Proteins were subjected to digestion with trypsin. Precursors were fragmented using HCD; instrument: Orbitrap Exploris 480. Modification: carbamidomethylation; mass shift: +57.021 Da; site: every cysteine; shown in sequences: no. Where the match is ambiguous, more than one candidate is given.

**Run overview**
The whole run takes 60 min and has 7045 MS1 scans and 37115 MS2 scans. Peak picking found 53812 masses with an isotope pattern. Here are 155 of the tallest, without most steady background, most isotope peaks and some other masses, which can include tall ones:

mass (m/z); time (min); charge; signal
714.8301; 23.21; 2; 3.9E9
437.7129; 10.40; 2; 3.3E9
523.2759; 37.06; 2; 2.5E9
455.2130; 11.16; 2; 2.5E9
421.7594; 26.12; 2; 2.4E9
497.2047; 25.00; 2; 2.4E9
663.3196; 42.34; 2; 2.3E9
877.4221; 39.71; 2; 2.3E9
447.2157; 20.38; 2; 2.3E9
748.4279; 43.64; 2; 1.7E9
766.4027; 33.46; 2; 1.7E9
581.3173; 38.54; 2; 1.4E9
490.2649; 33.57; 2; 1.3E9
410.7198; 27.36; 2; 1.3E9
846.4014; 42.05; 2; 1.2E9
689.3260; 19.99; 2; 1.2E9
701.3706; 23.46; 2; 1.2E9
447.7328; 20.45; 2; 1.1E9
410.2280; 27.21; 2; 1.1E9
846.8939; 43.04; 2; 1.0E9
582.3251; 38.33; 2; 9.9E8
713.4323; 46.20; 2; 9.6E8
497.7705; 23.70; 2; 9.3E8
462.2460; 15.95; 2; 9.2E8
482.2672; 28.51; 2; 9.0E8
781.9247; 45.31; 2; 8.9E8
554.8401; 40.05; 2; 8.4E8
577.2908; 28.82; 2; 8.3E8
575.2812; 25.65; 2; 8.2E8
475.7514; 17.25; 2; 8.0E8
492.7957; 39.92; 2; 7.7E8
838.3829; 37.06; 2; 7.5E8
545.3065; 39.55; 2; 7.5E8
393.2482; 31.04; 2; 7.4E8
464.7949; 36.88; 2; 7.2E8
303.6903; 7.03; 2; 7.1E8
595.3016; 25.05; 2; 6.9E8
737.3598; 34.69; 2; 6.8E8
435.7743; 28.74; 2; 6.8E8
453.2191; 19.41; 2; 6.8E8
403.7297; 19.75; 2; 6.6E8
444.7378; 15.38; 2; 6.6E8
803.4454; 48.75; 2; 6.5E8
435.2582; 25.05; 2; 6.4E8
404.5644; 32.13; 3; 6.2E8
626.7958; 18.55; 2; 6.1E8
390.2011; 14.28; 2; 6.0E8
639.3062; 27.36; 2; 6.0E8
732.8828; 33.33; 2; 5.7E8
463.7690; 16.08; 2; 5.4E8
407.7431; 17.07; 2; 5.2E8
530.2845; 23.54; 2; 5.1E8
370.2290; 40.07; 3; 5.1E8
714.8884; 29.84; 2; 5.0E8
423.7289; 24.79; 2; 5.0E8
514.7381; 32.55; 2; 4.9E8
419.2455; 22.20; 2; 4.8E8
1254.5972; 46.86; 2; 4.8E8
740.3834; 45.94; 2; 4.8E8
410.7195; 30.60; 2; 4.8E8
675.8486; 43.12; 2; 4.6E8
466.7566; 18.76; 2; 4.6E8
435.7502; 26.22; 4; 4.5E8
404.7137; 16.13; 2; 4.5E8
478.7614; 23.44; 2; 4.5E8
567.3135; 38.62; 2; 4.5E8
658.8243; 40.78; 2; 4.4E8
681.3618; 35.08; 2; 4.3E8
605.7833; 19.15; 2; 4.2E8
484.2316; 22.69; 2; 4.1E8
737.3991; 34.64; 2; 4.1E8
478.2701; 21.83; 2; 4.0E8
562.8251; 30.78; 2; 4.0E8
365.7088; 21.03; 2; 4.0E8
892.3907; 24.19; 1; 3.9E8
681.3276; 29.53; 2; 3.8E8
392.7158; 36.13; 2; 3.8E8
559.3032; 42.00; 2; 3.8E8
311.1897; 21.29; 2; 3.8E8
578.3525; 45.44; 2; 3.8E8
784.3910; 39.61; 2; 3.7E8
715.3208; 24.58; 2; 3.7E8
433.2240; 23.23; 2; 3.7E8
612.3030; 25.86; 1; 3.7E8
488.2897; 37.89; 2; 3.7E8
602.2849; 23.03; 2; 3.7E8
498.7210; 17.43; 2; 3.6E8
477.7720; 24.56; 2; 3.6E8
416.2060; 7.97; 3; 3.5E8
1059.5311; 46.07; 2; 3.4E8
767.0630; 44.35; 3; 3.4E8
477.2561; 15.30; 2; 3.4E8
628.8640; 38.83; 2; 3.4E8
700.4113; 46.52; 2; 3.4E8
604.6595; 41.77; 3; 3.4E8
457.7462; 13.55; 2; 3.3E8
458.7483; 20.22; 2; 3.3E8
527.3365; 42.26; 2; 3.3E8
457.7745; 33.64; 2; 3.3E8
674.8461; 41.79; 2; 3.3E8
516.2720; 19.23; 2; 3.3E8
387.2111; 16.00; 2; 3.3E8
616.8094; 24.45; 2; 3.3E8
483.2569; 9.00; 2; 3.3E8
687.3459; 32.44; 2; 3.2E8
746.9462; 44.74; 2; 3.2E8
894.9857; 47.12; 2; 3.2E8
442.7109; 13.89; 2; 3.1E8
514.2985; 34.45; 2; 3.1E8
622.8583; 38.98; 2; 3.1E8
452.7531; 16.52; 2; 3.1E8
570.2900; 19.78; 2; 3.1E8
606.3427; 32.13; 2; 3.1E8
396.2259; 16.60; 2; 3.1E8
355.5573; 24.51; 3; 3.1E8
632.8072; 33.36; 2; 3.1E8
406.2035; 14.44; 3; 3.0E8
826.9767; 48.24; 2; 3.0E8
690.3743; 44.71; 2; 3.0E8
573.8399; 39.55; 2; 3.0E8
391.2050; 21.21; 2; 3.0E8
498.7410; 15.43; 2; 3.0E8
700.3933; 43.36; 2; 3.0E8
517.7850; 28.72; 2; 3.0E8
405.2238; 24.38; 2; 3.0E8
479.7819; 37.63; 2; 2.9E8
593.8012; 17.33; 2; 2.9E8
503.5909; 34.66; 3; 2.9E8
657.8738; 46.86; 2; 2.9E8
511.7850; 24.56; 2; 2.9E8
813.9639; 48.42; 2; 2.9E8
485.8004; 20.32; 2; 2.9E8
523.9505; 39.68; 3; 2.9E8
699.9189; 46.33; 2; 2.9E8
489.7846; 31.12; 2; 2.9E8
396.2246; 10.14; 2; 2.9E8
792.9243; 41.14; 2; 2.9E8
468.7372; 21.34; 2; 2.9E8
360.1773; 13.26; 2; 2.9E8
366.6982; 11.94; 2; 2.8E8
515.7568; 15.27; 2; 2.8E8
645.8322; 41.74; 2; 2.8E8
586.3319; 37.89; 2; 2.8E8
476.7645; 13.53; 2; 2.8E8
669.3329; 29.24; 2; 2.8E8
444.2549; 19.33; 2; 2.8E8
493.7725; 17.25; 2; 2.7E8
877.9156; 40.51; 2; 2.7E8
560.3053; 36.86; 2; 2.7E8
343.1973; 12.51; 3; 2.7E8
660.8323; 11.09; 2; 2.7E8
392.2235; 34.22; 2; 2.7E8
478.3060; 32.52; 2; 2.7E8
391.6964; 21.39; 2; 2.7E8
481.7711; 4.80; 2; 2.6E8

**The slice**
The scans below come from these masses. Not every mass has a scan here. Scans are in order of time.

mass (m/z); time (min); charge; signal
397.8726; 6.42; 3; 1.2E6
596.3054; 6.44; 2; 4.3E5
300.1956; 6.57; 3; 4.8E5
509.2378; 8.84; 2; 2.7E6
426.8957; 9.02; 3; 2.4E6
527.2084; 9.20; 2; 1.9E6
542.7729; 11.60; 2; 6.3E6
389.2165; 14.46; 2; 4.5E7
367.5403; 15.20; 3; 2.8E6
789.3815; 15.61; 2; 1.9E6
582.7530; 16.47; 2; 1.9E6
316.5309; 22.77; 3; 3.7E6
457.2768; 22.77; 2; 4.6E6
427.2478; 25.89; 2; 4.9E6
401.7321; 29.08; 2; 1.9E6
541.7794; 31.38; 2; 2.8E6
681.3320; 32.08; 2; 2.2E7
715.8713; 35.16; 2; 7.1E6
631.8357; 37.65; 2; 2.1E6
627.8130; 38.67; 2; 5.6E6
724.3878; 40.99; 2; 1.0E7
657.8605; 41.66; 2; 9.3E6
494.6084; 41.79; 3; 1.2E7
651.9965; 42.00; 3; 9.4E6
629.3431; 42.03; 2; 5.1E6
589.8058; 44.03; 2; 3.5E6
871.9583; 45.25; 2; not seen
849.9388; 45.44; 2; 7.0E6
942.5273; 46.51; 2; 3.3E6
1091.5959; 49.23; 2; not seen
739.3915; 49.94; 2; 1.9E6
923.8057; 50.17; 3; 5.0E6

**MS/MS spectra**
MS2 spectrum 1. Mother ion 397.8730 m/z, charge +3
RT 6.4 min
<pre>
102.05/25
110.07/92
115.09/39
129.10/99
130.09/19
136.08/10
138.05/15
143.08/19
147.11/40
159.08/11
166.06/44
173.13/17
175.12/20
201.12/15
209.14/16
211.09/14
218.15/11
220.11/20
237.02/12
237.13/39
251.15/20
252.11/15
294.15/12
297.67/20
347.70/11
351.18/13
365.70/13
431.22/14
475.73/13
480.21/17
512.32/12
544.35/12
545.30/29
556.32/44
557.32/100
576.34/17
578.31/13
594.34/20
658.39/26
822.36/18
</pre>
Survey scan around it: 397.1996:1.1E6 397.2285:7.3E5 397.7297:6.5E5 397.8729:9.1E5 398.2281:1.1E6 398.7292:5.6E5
Likeliest peptide: AAVKAAAEGEM[Oxidation]K (near certain)
Identified fragments:
imm(E) 102.05
a2 115.09
y1-H2O 129.10
y1-NH3 130.09
b2 143.08
y1 147.11
y2 294.15
b8-H2O²⁺ 347.70
y9²⁺ 475.73
y4 480.21
b6 512.32
y8 822.36
Apparently also in the isolation window: HNVLNAK/2 at m/z 398.23, with y2 218.15, b2 252.11, b3 351.18, y5 544.35, b5 578.31, y6 658.39

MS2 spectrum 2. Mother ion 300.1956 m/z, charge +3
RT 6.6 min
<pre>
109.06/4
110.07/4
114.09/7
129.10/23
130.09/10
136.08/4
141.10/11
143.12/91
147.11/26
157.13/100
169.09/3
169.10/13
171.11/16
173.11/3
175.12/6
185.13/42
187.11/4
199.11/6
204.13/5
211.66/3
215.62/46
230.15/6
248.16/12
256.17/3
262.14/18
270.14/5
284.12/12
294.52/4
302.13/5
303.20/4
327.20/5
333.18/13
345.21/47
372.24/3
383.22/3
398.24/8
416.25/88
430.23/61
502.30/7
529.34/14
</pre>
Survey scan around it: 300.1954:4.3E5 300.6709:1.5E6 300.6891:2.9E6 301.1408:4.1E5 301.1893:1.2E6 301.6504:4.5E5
Likeliest peptide: KKLPEGVK (very likely)
Identified fragments:
b2²⁺ 129.10
y1-NH3 130.09
y1 147.11
parent-NH3³⁺ 294.52
y3 303.20
b6²⁺ 327.20

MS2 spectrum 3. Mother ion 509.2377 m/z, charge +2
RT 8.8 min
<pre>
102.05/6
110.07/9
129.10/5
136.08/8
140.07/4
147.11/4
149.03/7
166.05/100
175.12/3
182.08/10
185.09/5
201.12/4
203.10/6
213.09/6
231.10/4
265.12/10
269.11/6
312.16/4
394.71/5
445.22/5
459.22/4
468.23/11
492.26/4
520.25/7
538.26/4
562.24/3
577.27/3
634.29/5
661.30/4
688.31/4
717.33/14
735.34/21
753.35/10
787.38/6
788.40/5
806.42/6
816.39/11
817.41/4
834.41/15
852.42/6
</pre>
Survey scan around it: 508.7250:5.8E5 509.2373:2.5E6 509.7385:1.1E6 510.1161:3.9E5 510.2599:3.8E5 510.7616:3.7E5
Likeliest peptide: ETVAHGGTVM[Oxidation] (near certain)
Identified fragments:
a1 102.05
imm(H) 110.07
y1 166.05
y2-CH4SO 201.12
a2 203.10
b2-H2O 213.09
b2 231.10
y2 265.12
b3-H2O 312.16
b5-H2O 520.25
b5 538.26
b6-H2O 577.27
b7-H2O 634.29
y7 688.31
b8-H2O 735.34
b8 753.35
y8 787.38
b9-H2O 834.41
b9 852.42

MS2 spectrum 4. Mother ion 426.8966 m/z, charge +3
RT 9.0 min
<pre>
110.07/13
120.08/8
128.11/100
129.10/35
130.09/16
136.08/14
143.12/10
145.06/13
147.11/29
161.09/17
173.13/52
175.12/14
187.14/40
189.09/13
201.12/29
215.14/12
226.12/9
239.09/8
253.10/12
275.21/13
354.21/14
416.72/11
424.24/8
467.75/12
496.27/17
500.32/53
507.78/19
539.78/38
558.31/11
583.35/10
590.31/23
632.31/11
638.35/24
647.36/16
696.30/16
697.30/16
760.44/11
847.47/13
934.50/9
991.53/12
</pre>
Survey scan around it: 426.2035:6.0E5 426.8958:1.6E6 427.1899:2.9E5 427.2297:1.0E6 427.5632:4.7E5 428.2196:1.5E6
Likeliest peptide: VTSGSSLM[Oxidation]PQKK (near certain)
Identified fragments:
y1-H2O 129.10
y1-NH3 130.09
internal SG 145.06
y1 147.11
internal TS-CO 161.09
a2 173.13
internal TS 189.09
b2 201.12
internal PQ 226.12
y2 275.21
internal PQK 354.21
y7²⁺ 424.24
y8²⁺ 467.75
y9²⁺ 496.27
y4 500.32
y10-CH4SO²⁺ 507.78
y10²⁺ 539.78
y11-CH4SO²⁺ 558.31
y5-CH4SO 583.35
y11²⁺ 590.31
y5 647.36
y6 760.44
y7 847.47
y8 934.50
y9 991.53

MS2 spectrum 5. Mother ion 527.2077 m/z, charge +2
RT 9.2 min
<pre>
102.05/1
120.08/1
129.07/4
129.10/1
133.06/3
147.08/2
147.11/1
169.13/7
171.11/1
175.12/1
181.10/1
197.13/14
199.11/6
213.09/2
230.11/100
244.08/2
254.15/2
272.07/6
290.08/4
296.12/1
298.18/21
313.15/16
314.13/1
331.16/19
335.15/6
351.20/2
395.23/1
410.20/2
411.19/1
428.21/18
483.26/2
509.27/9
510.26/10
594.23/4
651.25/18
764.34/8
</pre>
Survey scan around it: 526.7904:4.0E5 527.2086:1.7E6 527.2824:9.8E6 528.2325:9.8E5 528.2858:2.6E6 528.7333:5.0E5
Likeliest peptide: ECLGGSDCR (near certain)
Identified fragments:
a1 102.05
y1 175.12
b2-H2O 272.07
b2 290.08
y2 335.15
y5 594.23
y6 651.25
y7 764.34

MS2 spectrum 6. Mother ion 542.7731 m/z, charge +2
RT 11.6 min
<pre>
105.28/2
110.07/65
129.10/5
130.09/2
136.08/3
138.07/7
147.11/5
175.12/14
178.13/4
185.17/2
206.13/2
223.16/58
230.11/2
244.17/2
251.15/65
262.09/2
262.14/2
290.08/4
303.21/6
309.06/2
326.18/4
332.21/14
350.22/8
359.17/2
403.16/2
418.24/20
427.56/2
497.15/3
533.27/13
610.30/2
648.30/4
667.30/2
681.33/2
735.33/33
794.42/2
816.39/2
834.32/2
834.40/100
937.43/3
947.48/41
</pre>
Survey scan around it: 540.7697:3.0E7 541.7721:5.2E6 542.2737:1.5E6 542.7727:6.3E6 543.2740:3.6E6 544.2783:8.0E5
Likeliest peptide: HLVSDDGSVR (near certain)
Identified fragments:
imm(H) 110.07
y1 175.12
a2 223.16
b2 251.15
b3-H2O 332.21
b3 350.22
y4 418.24
y5 533.27
y6 648.30
b6 667.30
y7 735.33
y8-H2O 816.39
y8 834.40
y9 947.48

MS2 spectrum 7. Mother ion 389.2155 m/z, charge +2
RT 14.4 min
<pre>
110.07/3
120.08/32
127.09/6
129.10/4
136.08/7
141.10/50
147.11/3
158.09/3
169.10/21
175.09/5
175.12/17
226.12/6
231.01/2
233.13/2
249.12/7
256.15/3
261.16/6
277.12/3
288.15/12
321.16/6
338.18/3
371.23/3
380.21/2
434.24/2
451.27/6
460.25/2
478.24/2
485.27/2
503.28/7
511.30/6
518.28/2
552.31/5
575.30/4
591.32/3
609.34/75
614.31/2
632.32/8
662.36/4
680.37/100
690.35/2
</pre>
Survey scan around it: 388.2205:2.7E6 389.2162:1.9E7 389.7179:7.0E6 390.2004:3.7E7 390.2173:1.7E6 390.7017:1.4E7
Likeliest peptide: PAGTLYR (near certain)
Identified fragments:
imm(Y) 136.08
a2 141.10
y1-NH3 158.09
b2 169.10
y1 175.12
b3 226.12
y2-NH3 321.16
y2 338.18
parent-H2O²⁺ 380.21
y3-NH3 434.24
y3 451.27
y4 552.31
y5-H2O 591.32
y5 609.34
y6-H2O 662.36
y6 680.37

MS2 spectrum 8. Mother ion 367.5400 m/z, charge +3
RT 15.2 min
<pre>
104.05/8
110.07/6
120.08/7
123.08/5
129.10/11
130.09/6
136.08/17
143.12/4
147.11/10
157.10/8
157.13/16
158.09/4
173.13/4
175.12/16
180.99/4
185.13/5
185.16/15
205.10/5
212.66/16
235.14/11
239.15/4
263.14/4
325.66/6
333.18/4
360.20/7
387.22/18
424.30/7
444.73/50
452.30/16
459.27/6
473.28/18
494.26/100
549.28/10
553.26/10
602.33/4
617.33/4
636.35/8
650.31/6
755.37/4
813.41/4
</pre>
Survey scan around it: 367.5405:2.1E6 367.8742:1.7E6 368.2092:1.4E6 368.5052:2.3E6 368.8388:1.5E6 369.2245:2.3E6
Likeliest peptide: unassigned

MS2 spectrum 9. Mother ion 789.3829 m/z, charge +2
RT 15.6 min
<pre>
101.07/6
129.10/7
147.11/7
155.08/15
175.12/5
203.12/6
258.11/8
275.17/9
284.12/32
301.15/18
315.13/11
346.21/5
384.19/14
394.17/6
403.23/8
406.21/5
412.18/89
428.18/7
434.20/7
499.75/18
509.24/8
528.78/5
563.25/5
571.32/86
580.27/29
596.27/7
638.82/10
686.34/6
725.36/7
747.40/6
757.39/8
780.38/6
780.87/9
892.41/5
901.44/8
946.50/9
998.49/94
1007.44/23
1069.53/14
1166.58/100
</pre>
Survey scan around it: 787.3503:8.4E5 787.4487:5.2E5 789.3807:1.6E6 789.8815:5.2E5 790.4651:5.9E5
Likeliest peptide: PGEQPAPGSADPAGAGAK (near certain)
Identified fragments:
imm(Q) 101.07
y1-H2O 129.10
y1 147.11
b2 155.08
internal EQ 258.11
y3 275.17
b3 284.12
internal GEQ 315.13
y4 346.21
a4 384.19
b4-H2O 394.17
y5 403.23
b4 412.18
internal PGSAD 428.18
y12²⁺ 499.75
b5 509.24
b6-NH3 563.25
y7 571.32
b6 580.27
y15-H2O²⁺ 638.82
y8 686.34
y9 757.39
parent-H2O²⁺ 780.38
parent-NH3²⁺ 780.87
b10 892.41
y11 901.44
y12 998.49
b11 1007.44
y13 1069.53
y14 1166.58

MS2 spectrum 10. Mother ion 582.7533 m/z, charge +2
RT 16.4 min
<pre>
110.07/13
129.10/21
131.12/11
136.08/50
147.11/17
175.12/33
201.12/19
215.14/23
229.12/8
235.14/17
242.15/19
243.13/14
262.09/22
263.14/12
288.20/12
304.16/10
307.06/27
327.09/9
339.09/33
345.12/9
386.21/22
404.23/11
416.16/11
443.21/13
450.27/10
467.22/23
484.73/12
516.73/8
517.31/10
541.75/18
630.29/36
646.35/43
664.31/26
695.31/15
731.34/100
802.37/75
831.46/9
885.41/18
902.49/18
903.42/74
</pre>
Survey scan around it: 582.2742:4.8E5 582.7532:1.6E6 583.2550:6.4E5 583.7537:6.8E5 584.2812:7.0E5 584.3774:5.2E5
Likeliest peptide: GGM[Oxidation]TATYYER (near certain)
Identified fragments:
imm(Y) 136.08
y1 175.12
b3 262.09
y2 304.16
b4-H2O 345.12
b5-H2O 416.16
y7-H2O²⁺ 443.21
y3 467.22
y8-H2O²⁺ 516.73
y4 630.29
y5 731.34
y6 802.37
y7-H2O 885.41
y7 903.42

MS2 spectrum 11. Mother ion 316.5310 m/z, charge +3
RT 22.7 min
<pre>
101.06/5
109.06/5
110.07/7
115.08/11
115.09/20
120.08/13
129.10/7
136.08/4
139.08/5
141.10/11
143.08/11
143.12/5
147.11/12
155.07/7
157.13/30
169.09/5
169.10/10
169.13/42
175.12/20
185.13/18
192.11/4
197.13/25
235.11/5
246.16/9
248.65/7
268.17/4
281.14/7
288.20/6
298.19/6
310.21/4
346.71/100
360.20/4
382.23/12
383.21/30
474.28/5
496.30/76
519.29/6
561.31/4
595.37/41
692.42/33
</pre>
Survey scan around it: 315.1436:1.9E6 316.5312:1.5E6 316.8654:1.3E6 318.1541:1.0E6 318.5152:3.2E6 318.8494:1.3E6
Likeliest peptide: LAAPVLHAR (near certain)
Identified fragments:
imm(H) 110.07
internal AA-CO 115.09
internal AP-CO 141.10
internal AA 143.08
a2 157.13
internal AP 169.10
internal PV-CO 169.13
y1 175.12
b2 185.13
y3²⁺ 192.11
internal PV 197.13
y2 246.16
y4²⁺ 248.65
internal APV 268.17
y5²⁺ 298.19
internal PVL 310.21
y6²⁺ 346.71
y7²⁺ 382.23
y3 383.21
y4 496.30
y5 595.37
y6 692.42

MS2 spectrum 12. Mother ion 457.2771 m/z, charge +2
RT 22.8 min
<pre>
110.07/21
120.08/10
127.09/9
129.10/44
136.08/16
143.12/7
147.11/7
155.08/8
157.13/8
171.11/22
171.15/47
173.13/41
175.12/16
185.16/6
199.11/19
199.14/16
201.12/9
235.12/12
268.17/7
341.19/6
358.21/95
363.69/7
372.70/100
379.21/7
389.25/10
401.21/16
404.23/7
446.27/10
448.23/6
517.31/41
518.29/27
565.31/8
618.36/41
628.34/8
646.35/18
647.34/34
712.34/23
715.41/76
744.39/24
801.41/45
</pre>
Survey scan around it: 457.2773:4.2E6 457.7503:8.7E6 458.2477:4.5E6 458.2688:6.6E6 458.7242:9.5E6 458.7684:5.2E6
Likeliest peptide: VVPTASALR (near certain)
Identified fragments:
a2 171.15
y1 175.12
b2 199.14
y7²⁺ 358.21
y4 446.27
y5 517.31
y6 618.36
y7 715.41

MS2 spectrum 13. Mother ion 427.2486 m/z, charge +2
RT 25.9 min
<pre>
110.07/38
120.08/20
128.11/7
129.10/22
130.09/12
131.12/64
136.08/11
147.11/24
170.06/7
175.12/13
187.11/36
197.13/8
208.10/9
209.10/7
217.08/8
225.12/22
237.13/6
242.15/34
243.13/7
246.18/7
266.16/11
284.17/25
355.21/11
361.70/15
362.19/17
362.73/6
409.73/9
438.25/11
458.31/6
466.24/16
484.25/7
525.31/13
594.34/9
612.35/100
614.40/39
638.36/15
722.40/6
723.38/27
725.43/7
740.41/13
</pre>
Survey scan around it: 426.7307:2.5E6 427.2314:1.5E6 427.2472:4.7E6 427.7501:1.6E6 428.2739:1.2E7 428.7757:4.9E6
Likeliest peptide: QLVTQHK (likely)
Identified fragments:
imm(H) 110.07
y1-H2O 129.10
y1-NH3 130.09
y1 147.11
b2-NH3 225.12
b2 242.15
y2-H2O 266.16
y2 284.17
internal VTQH 466.24
y5-H2O 594.34
y5 612.35
y6 725.43

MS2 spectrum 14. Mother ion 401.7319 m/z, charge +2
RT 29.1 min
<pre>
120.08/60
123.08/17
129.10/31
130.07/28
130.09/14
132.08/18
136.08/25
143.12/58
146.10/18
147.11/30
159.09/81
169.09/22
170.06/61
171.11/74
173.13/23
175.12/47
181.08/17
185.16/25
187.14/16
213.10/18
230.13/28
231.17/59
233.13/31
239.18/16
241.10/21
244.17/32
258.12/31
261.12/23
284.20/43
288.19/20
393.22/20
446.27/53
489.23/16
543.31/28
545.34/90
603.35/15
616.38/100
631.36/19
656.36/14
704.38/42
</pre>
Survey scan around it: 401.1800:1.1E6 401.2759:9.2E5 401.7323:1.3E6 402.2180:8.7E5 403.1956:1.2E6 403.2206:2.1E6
Likeliest peptide: WAVTVAR (very likely)
Identified fragments:
imm(W) 159.09
y1 175.12
a2 230.13
b2 258.12
parent-NH3²⁺ 393.22
y4 446.27
y5 545.34
y6 616.38

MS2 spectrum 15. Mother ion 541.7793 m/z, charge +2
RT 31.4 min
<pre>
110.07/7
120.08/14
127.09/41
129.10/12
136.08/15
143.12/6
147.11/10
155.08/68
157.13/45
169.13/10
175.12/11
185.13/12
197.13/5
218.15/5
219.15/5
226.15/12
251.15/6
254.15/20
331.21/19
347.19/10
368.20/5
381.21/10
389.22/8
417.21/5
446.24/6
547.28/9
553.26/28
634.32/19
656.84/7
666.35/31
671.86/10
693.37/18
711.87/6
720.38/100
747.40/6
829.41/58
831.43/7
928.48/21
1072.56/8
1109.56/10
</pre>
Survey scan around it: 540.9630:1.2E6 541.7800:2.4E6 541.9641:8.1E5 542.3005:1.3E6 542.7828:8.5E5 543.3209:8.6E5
Likeliest peptide: GPVYIGDYAK (near certain)
Identified fragments:
a2 127.09
y1-H2O 129.10
imm(Y) 136.08
y1 147.11
b2 155.08
internal PV-CO 169.13
internal PV 197.13
y2 218.15
a3 226.15
b3 254.15
y3 381.21
a4 389.22
b4 417.21
y5 553.26
y6 666.35
y7 829.41
y8 928.48
Apparently also in the isolation window: ALPNRPVEISTDGVR/3 at m/z 541.97, with y1 175.12, b2 185.13, y3 331.21, y4 446.24, y5 547.28, y6 634.32, y7 747.40, y10 1072.56

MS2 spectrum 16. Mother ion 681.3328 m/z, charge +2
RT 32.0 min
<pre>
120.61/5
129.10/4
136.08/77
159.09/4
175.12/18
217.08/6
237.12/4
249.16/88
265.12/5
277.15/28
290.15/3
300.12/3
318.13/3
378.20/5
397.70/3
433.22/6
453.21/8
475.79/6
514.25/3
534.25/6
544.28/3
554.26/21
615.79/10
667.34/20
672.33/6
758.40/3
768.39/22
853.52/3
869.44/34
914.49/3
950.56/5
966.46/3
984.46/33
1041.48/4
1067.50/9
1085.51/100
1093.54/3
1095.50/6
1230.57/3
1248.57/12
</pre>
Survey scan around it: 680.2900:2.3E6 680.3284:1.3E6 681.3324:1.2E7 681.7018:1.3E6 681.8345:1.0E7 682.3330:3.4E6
Likeliest peptide: LYTDTTLTYDR (near certain)
Identified fragments:
imm(Y) 136.08
y1 175.12
internal TD 217.08
internal YT-CO 237.12
a2 249.16
internal YT 265.12
b2 277.15
y2 290.15
internal TDT-H2O 300.12
internal TDT 318.13
b3 378.20
y3 453.21
y9-H2O²⁺ 534.25
y4 554.26
y10-H2O²⁺ 615.79
y5 667.34
parent-H2O²⁺ 672.33
y6 768.39
y7 869.44
y8-H2O 966.46
y8 984.46
y9-H2O 1067.50
y9 1085.51
y10-H2O 1230.57
y10 1248.57

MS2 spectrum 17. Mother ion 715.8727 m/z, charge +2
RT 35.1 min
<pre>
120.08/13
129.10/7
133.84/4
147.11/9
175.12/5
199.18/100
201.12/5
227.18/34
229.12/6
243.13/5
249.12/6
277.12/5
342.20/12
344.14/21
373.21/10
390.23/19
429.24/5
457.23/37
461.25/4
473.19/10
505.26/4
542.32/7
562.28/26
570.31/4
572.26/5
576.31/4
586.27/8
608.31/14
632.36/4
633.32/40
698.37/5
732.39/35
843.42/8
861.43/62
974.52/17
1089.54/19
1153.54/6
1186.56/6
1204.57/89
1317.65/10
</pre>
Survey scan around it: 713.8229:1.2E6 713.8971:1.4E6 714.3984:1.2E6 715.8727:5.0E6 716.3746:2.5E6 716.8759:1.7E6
Likeliest peptide: IIDDIEVAGDGSVK (near certain)
Identified fragments:
y1-H2O 129.10
y1 147.11
a2 199.18
internal ID-CO 201.12
b2 227.18
internal ID 229.12
internal IE 243.13
b3 342.20
internal IDD 344.14
y4-NH3 373.21
y4 390.23
a4 429.24
b4 457.23
internal DDIE 473.19
y5 505.26
a5 542.32
y6 562.28
b5 570.31
y7 633.32
y8 732.39
y9-H2O 843.42
y9 861.43
y10 974.52
y11 1089.54
y12-H2O 1186.56
y12 1204.57
y13 1317.65

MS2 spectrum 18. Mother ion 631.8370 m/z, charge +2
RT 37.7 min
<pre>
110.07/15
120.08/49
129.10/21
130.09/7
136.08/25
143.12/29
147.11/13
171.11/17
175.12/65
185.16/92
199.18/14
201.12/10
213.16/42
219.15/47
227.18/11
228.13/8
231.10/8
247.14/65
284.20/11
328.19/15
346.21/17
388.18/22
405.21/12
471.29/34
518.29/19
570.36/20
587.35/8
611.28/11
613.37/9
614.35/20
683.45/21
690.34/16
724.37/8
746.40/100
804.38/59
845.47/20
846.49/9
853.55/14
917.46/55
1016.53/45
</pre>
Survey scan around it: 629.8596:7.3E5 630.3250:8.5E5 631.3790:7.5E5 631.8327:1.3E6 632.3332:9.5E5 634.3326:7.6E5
Likeliest peptide: VFVINCNLQR (near certain)
Identified fragments:
imm(F) 120.08
y1 175.12
a2 219.15
b2 247.14
b3 346.21
y5 690.34
y6 804.38
y7 917.46
y8 1016.53

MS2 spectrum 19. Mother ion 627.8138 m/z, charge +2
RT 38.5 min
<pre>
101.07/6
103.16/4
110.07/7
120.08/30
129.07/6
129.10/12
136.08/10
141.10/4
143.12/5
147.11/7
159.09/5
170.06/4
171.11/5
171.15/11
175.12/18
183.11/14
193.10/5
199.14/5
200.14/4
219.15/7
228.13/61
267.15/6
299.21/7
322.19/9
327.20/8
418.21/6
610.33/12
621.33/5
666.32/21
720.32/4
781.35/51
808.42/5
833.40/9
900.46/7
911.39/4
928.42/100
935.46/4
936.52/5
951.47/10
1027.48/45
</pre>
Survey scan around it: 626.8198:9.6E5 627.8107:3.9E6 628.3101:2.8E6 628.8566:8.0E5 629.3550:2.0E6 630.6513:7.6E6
Likeliest peptide: GAVVFDNTEFR (very likely)
Identified fragments:
a2 101.07
imm(F) 120.08
b2 129.07
internal AV-CO 143.12
internal AV 171.11
internal VV-CO 171.15
y1 175.12
internal VV 199.14
a3 200.14
b3 228.13
a4 299.21
y2 322.19
b4 327.20
y5 666.32
y6 781.35
y7-NH3 911.39
y7 928.42
y8 1027.48

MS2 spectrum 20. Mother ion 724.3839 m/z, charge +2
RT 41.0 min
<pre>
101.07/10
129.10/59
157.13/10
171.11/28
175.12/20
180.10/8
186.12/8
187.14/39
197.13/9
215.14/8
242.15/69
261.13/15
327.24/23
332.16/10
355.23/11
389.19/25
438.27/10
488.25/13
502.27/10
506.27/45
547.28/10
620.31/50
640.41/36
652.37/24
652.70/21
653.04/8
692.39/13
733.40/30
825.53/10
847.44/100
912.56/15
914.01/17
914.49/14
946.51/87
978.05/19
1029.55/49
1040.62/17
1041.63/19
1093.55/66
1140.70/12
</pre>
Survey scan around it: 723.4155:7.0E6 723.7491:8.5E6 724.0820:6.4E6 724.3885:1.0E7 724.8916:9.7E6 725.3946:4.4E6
Likeliest peptide: IGAIM[Oxidation]VNINPAYR (very likely)
Identified fragments:
b2 171.11
y1 175.12
b3 242.15
internal IM[Oxidation] 261.13
a4 327.24
internal AIM[Oxidation] 332.16
b4 355.23
internal GAIM[Oxidation] 389.19
b5-CH4SO 438.27
b5 502.27
y4 506.27
y9²⁺ 547.28
y5 620.31
parent-CH4SO²⁺ 692.39
y6 733.40
y7 847.44
y8 946.51
y9-CH4SO 1029.55
y9 1093.55

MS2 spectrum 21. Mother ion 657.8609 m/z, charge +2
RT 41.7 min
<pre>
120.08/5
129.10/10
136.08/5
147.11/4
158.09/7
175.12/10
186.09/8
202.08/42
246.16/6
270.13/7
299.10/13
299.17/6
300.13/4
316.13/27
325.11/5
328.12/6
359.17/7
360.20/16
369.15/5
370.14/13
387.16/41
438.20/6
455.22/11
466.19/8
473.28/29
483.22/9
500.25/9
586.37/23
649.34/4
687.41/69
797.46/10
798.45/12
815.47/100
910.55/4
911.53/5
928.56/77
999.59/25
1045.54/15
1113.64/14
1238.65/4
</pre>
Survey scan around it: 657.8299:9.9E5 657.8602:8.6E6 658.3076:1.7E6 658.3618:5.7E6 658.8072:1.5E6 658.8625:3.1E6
Likeliest peptide: SNNALQTIINAR (near certain)
Identified fragments:
y1-NH3 158.09
y1 175.12
internal NA 186.09
b2 202.08
y2 246.16
b3-NH3 299.10
internal NAL 299.17
internal NNA 300.13
b3 316.13
a4 359.17
y3 360.20
b4-H2O 369.15
b4-NH3 370.14
b4 387.16
y4 473.28
b5-NH3 483.22
b5 500.25
y5 586.37
parent-NH3²⁺ 649.34
y6 687.41
y7-H2O 797.46
y7-NH3 798.45
y7 815.47
y8-H2O 910.55
y8-NH3 911.53
y8 928.56
y9 999.59
y10 1113.64

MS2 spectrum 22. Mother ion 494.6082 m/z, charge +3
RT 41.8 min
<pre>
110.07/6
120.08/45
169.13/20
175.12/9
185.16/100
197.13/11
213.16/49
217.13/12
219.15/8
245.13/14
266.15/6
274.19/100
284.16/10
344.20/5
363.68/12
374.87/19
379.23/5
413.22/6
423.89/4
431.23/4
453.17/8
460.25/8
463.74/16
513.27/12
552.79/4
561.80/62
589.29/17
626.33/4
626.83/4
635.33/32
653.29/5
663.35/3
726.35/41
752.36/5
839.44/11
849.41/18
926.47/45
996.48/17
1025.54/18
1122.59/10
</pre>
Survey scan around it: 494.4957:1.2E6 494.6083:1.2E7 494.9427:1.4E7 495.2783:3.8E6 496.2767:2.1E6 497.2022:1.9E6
Likeliest peptide: IVFPVSIHEADVR (near certain)
Identified fragments:
imm(H) 110.07
imm(F) 120.08
internal PV-CO 169.13
y1 175.12
a2 185.16
internal PV 197.13
b2 213.16
internal FP-CO 217.13
internal FP 245.13
internal PVS-H2O 266.15
y2 274.19
internal PVS 284.16
internal VFP 344.20
y6²⁺ 363.68
y10³⁺ 374.87
y11³⁺ 423.89
internal FPVS 431.23
internal HEAD 453.17
y4 460.25
y8²⁺ 463.74
y9²⁺ 513.27
y10-H2O²⁺ 552.79
y10²⁺ 561.80
y5 589.29
y11-H2O²⁺ 626.33
y11-H2O²⁺ M+1 626.83
y11²⁺ 635.33
internal PVSIHE 663.35
y6 726.35
y7 839.44
y8 926.47
y9 1025.54
y10 1122.59

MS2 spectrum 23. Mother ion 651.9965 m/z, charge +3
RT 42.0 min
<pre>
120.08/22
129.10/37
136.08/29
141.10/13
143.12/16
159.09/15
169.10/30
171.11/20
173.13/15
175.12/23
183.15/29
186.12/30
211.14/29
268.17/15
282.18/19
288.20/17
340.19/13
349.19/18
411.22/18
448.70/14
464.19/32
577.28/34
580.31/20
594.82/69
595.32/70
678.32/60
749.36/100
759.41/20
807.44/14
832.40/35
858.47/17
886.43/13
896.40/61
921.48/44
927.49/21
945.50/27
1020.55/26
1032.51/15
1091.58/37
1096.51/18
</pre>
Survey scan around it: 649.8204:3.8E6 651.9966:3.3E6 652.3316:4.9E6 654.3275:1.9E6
Likeliest peptide: GKYPLEAVSIM[Oxidation]ATICER (near certain)
Identified fragments:
imm(Y) 136.08
internal AV-CO 143.12
b2-NH3 169.10
internal AV 171.11
y1 175.12
b2 186.12
internal PLE 340.19
b3 349.19
internal PLEA 411.22
y7²⁺ 448.70
y3 464.19
y4 577.28
y5 678.32
y6 749.36
b7 759.41
y7-CH4SO 832.40
b8 858.47
y7 896.40
b9-H2O 927.49
b9 945.50
y9-CH4SO 1032.51
y9 1096.51
Apparently also in the isolation window: LPAVNNIYELR/2 at m/z 651.36, with b2 211.14, b3 282.18, y2 288.20, y4 580.31, y6 807.44, y7 921.48, y8 1020.55, y9 1091.58

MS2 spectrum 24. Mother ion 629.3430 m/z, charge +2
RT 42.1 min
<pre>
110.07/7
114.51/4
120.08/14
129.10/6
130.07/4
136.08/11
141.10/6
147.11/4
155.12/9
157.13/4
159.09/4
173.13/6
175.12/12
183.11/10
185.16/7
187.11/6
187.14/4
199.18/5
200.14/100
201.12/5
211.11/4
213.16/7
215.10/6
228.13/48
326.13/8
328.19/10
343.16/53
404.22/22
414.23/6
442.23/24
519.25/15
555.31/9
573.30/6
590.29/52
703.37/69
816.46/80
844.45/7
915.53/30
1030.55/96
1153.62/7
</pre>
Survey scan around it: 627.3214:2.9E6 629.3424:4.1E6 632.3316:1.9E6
Likeliest peptide: NIDVLIADTAGR (near certain)
Identified fragments:
y1 175.12
internal VL-CO 185.16
internal DV-CO 187.11
a2 200.14
b2-NH3 211.11
internal VL 213.16
internal DV 215.10
b2 228.13
b3-NH3 326.13
internal IDV 328.19
b3 343.16
y4 404.22
a4 414.23
b4 442.23
y5 519.25
b5 555.31
y6 590.29
y7 703.37
y8 816.46
y9 915.53
y10 1030.55

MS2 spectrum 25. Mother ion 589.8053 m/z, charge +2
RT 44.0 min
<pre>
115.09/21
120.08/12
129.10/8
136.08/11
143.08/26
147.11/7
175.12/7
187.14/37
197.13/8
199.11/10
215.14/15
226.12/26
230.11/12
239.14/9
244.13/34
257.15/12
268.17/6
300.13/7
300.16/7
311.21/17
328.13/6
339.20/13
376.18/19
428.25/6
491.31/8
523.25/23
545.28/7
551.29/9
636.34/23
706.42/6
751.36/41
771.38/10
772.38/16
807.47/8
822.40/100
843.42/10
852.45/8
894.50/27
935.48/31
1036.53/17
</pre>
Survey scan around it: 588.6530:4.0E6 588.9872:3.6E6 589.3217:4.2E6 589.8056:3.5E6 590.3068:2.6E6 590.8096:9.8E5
Likeliest peptide: AATLADIFNDK (near certain)
Identified fragments:
a2 115.09
imm(F) 120.08
y1-H2O 129.10
b2 143.08
y1 147.11
internal TL-CO 187.14
internal TL-H2O 197.13
internal TL 215.14
b3-H2O 226.12
b3 244.13
internal LAD 300.16
b4-H2O 339.20
y3 376.18
b5 428.25
y4 523.25
y10-H2O²⁺ 545.28
y5 636.34
y6 751.36
y7 822.40
y8 935.48
y9 1036.53

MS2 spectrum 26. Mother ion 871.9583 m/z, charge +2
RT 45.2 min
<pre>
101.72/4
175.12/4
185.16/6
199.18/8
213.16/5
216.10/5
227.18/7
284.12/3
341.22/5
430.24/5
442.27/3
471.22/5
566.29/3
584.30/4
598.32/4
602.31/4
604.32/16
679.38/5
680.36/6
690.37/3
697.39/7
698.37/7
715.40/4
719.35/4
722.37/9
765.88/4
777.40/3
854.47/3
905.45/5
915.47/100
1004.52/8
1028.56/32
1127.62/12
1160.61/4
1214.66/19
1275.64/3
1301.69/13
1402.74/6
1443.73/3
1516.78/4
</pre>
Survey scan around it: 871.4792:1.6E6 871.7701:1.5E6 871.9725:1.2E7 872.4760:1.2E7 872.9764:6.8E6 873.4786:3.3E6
Likeliest peptide: VISPADGVVQSIM[Oxidation]PWK (near certain)
Identified fragments:
a2 185.16
b2 213.16
y3 430.24
y5 690.37
y13²⁺ 722.37
y14²⁺ 765.88
y6 777.40
y7 905.45
y8 1004.52
y10 1160.61
y11 1275.64
y13 1443.73
Apparently also in the isolation window: ILNTSSVIPVDGLCVR/2 at m/z 871.97, with y1 175.12, b2 227.18, b3 341.22, b4 442.27, y5 604.32, b7 715.40, y6 719.35, y8 915.47, y9 1028.56, y10 1127.62, y11 1214.66, y12 1301.69, y13 1402.74, y14 1516.78

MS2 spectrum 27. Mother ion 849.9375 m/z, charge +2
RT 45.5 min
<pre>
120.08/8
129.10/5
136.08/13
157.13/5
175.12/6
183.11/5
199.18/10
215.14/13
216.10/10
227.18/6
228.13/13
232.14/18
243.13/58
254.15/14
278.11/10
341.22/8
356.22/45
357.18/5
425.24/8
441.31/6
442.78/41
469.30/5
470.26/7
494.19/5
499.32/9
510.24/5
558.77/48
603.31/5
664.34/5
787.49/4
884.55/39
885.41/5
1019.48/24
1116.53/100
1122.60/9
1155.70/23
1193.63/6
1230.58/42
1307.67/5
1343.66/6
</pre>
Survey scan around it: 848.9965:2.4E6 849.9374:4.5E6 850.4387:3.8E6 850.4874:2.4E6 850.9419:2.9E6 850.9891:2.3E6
Likeliest peptide: LELINPPEEAFVDGR (near certain)
Identified fragments:
imm(F) 120.08
y1 175.12
internal LI-CO 199.18
a2 215.14
internal LI 227.18
internal IN 228.13
y2 232.14
b2 243.13
internal LIN 341.22
b3 356.22
a4 441.31
b4 469.30
internal ELIN 470.26
y9²⁺ 510.24
y10²⁺ 558.77
y6 664.34
y9 1019.48
y10 1116.53
y11 1230.58
y12 1343.66

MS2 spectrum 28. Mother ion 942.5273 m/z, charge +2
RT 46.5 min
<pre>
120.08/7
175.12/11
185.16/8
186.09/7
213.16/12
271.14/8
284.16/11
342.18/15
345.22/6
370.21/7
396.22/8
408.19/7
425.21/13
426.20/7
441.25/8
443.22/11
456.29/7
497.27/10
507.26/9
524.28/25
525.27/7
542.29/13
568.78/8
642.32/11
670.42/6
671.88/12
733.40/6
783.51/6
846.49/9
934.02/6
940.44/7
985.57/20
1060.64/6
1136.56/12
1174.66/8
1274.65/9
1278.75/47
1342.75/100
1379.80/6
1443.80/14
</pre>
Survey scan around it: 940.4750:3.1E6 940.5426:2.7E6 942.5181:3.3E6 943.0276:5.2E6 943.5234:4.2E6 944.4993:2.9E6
Likeliest peptide: VGVNATPANTLLM[Oxidation]LQAVR (very likely)
Identified fragments:
y1 175.12
internal NA 186.09
internal GVN 271.14
internal GVNA 342.18
y3 345.22
b4 370.21
b5 441.25
internal PANTL 497.27
b6-H2O 524.28
b6-NH3 525.27
b6 542.29
y12²⁺ 671.88
y6 733.40
y7 846.49
y10 1174.66
y12-CH4SO 1278.75
y12 1342.75
y13-CH4SO 1379.80
y13 1443.80

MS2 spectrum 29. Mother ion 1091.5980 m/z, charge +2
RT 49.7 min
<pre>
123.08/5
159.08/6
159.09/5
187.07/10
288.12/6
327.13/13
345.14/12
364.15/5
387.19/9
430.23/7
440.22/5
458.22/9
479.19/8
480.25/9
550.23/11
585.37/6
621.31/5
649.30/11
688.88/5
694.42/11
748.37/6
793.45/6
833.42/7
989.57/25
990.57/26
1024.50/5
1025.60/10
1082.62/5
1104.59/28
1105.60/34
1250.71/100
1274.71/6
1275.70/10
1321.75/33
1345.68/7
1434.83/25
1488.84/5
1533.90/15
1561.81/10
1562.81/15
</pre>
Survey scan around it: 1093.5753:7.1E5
Likeliest peptide: WYEAVVLAPQPETLPLTVR (very likely)
Identified fragments:
imm(W) 159.09
internal YEA 364.15
b3 479.19
b4 550.23
y5 585.37
b5 649.30
b6 748.37
y9 1025.60
y11 1250.71
y12 1321.75
y13 1434.83
y14 1533.90

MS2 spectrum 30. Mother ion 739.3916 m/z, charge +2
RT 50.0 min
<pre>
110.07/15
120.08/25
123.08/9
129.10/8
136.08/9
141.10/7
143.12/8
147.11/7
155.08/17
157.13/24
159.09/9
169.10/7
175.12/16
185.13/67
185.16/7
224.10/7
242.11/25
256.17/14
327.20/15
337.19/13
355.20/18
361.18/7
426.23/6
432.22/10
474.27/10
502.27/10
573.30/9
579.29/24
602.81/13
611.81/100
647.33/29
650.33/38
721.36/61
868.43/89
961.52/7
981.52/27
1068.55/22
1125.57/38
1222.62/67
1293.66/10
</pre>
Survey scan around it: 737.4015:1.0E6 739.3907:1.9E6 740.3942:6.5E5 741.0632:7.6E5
Likeliest peptide: LAAPGSLFAAFAGER (near certain)
Identified fragments:
imm(F) 120.08
internal AP-CO 141.10
internal PG 155.08
a2 157.13
internal AP 169.10
y1 175.12
b2 185.13
internal PGS-H2O 224.10
internal PGS 242.11
b3 256.17
internal PGSL 355.20
y3 361.18
y4 432.22
internal PGSLF 502.27
internal PGSLFA 573.30
y5 579.29
y12-H2O²⁺ 602.81
y12²⁺ 611.81
y13²⁺ 647.33
y6 650.33
y7 721.36
y8 868.43
y9 981.52
y10 1068.55
y11 1125.57
y12 1222.62
y13 1293.66

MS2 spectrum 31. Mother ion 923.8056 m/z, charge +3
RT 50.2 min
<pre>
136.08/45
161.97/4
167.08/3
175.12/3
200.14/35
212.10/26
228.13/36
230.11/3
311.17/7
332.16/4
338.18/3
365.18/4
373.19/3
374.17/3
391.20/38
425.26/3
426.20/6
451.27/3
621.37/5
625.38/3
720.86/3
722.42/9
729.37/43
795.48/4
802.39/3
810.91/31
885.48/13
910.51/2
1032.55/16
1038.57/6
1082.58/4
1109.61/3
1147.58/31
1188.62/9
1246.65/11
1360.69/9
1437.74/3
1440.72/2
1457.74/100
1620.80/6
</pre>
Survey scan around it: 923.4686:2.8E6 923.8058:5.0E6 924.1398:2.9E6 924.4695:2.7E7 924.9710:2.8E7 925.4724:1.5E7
Likeliest peptide: unknown
Part of the spectrum fits: NLYPNVDFYTGLIYR/2 at m/z 924.47, with y1 175.12, b2 228.13, y2 338.18, b3 391.20, y3 451.27, y5 621.37, y6 722.42, y7 885.48, y8 1032.55, y9 1147.58, y10 1246.65, y11 1360.69, y12 1457.74, y13 1620.80

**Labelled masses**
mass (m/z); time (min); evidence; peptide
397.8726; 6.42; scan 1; AAVKAAAEGEM[Oxidation]K
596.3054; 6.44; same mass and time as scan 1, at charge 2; AAVKAAAEGEM[Oxidation]K
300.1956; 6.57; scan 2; KKLPEGVK
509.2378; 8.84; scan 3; ETVAHGGTVM[Oxidation]
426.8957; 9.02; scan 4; VTSGSSLM[Oxidation]PQKK
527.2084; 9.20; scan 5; ECLGGSDCR
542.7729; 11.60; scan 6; HLVSDDGSVR
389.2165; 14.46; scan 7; PAGTLYR
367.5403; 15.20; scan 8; unassigned
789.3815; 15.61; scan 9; PGEQPAPGSADPAGAGAK
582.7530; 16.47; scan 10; GGM[Oxidation]TATYYER
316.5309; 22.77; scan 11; LAAPVLHAR
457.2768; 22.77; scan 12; VVPTASALR
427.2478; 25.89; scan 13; QLVTQHK (uncertain)
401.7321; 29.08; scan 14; WAVTVAR
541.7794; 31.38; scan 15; GPVYIGDYAK
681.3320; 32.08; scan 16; LYTDTTLTYDR
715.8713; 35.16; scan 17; IIDDIEVAGDGSVK
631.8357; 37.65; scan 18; VFVINCNLQR
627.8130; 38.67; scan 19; GAVVFDNTEFR
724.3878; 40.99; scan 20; IGAIM[Oxidation]VNINPAYR
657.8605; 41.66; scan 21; SNNALQTIINAR
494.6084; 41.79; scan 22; IVFPVSIHEADVR
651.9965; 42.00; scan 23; GKYPLEAVSIM[Oxidation]ATICER
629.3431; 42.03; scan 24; NIDVLIADTAGR
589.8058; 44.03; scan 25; AATLADIFNDK
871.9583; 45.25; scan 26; VISPADGVVQSIM[Oxidation]PWK
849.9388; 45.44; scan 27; LELINPPEEAFVDGR
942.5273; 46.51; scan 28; VGVNATPANTLLM[Oxidation]LQAVR
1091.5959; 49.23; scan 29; WYEAVVLAPQPETLPLTVR
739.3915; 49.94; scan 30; LAAPGSLFAAFAGER
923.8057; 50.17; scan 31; unassigned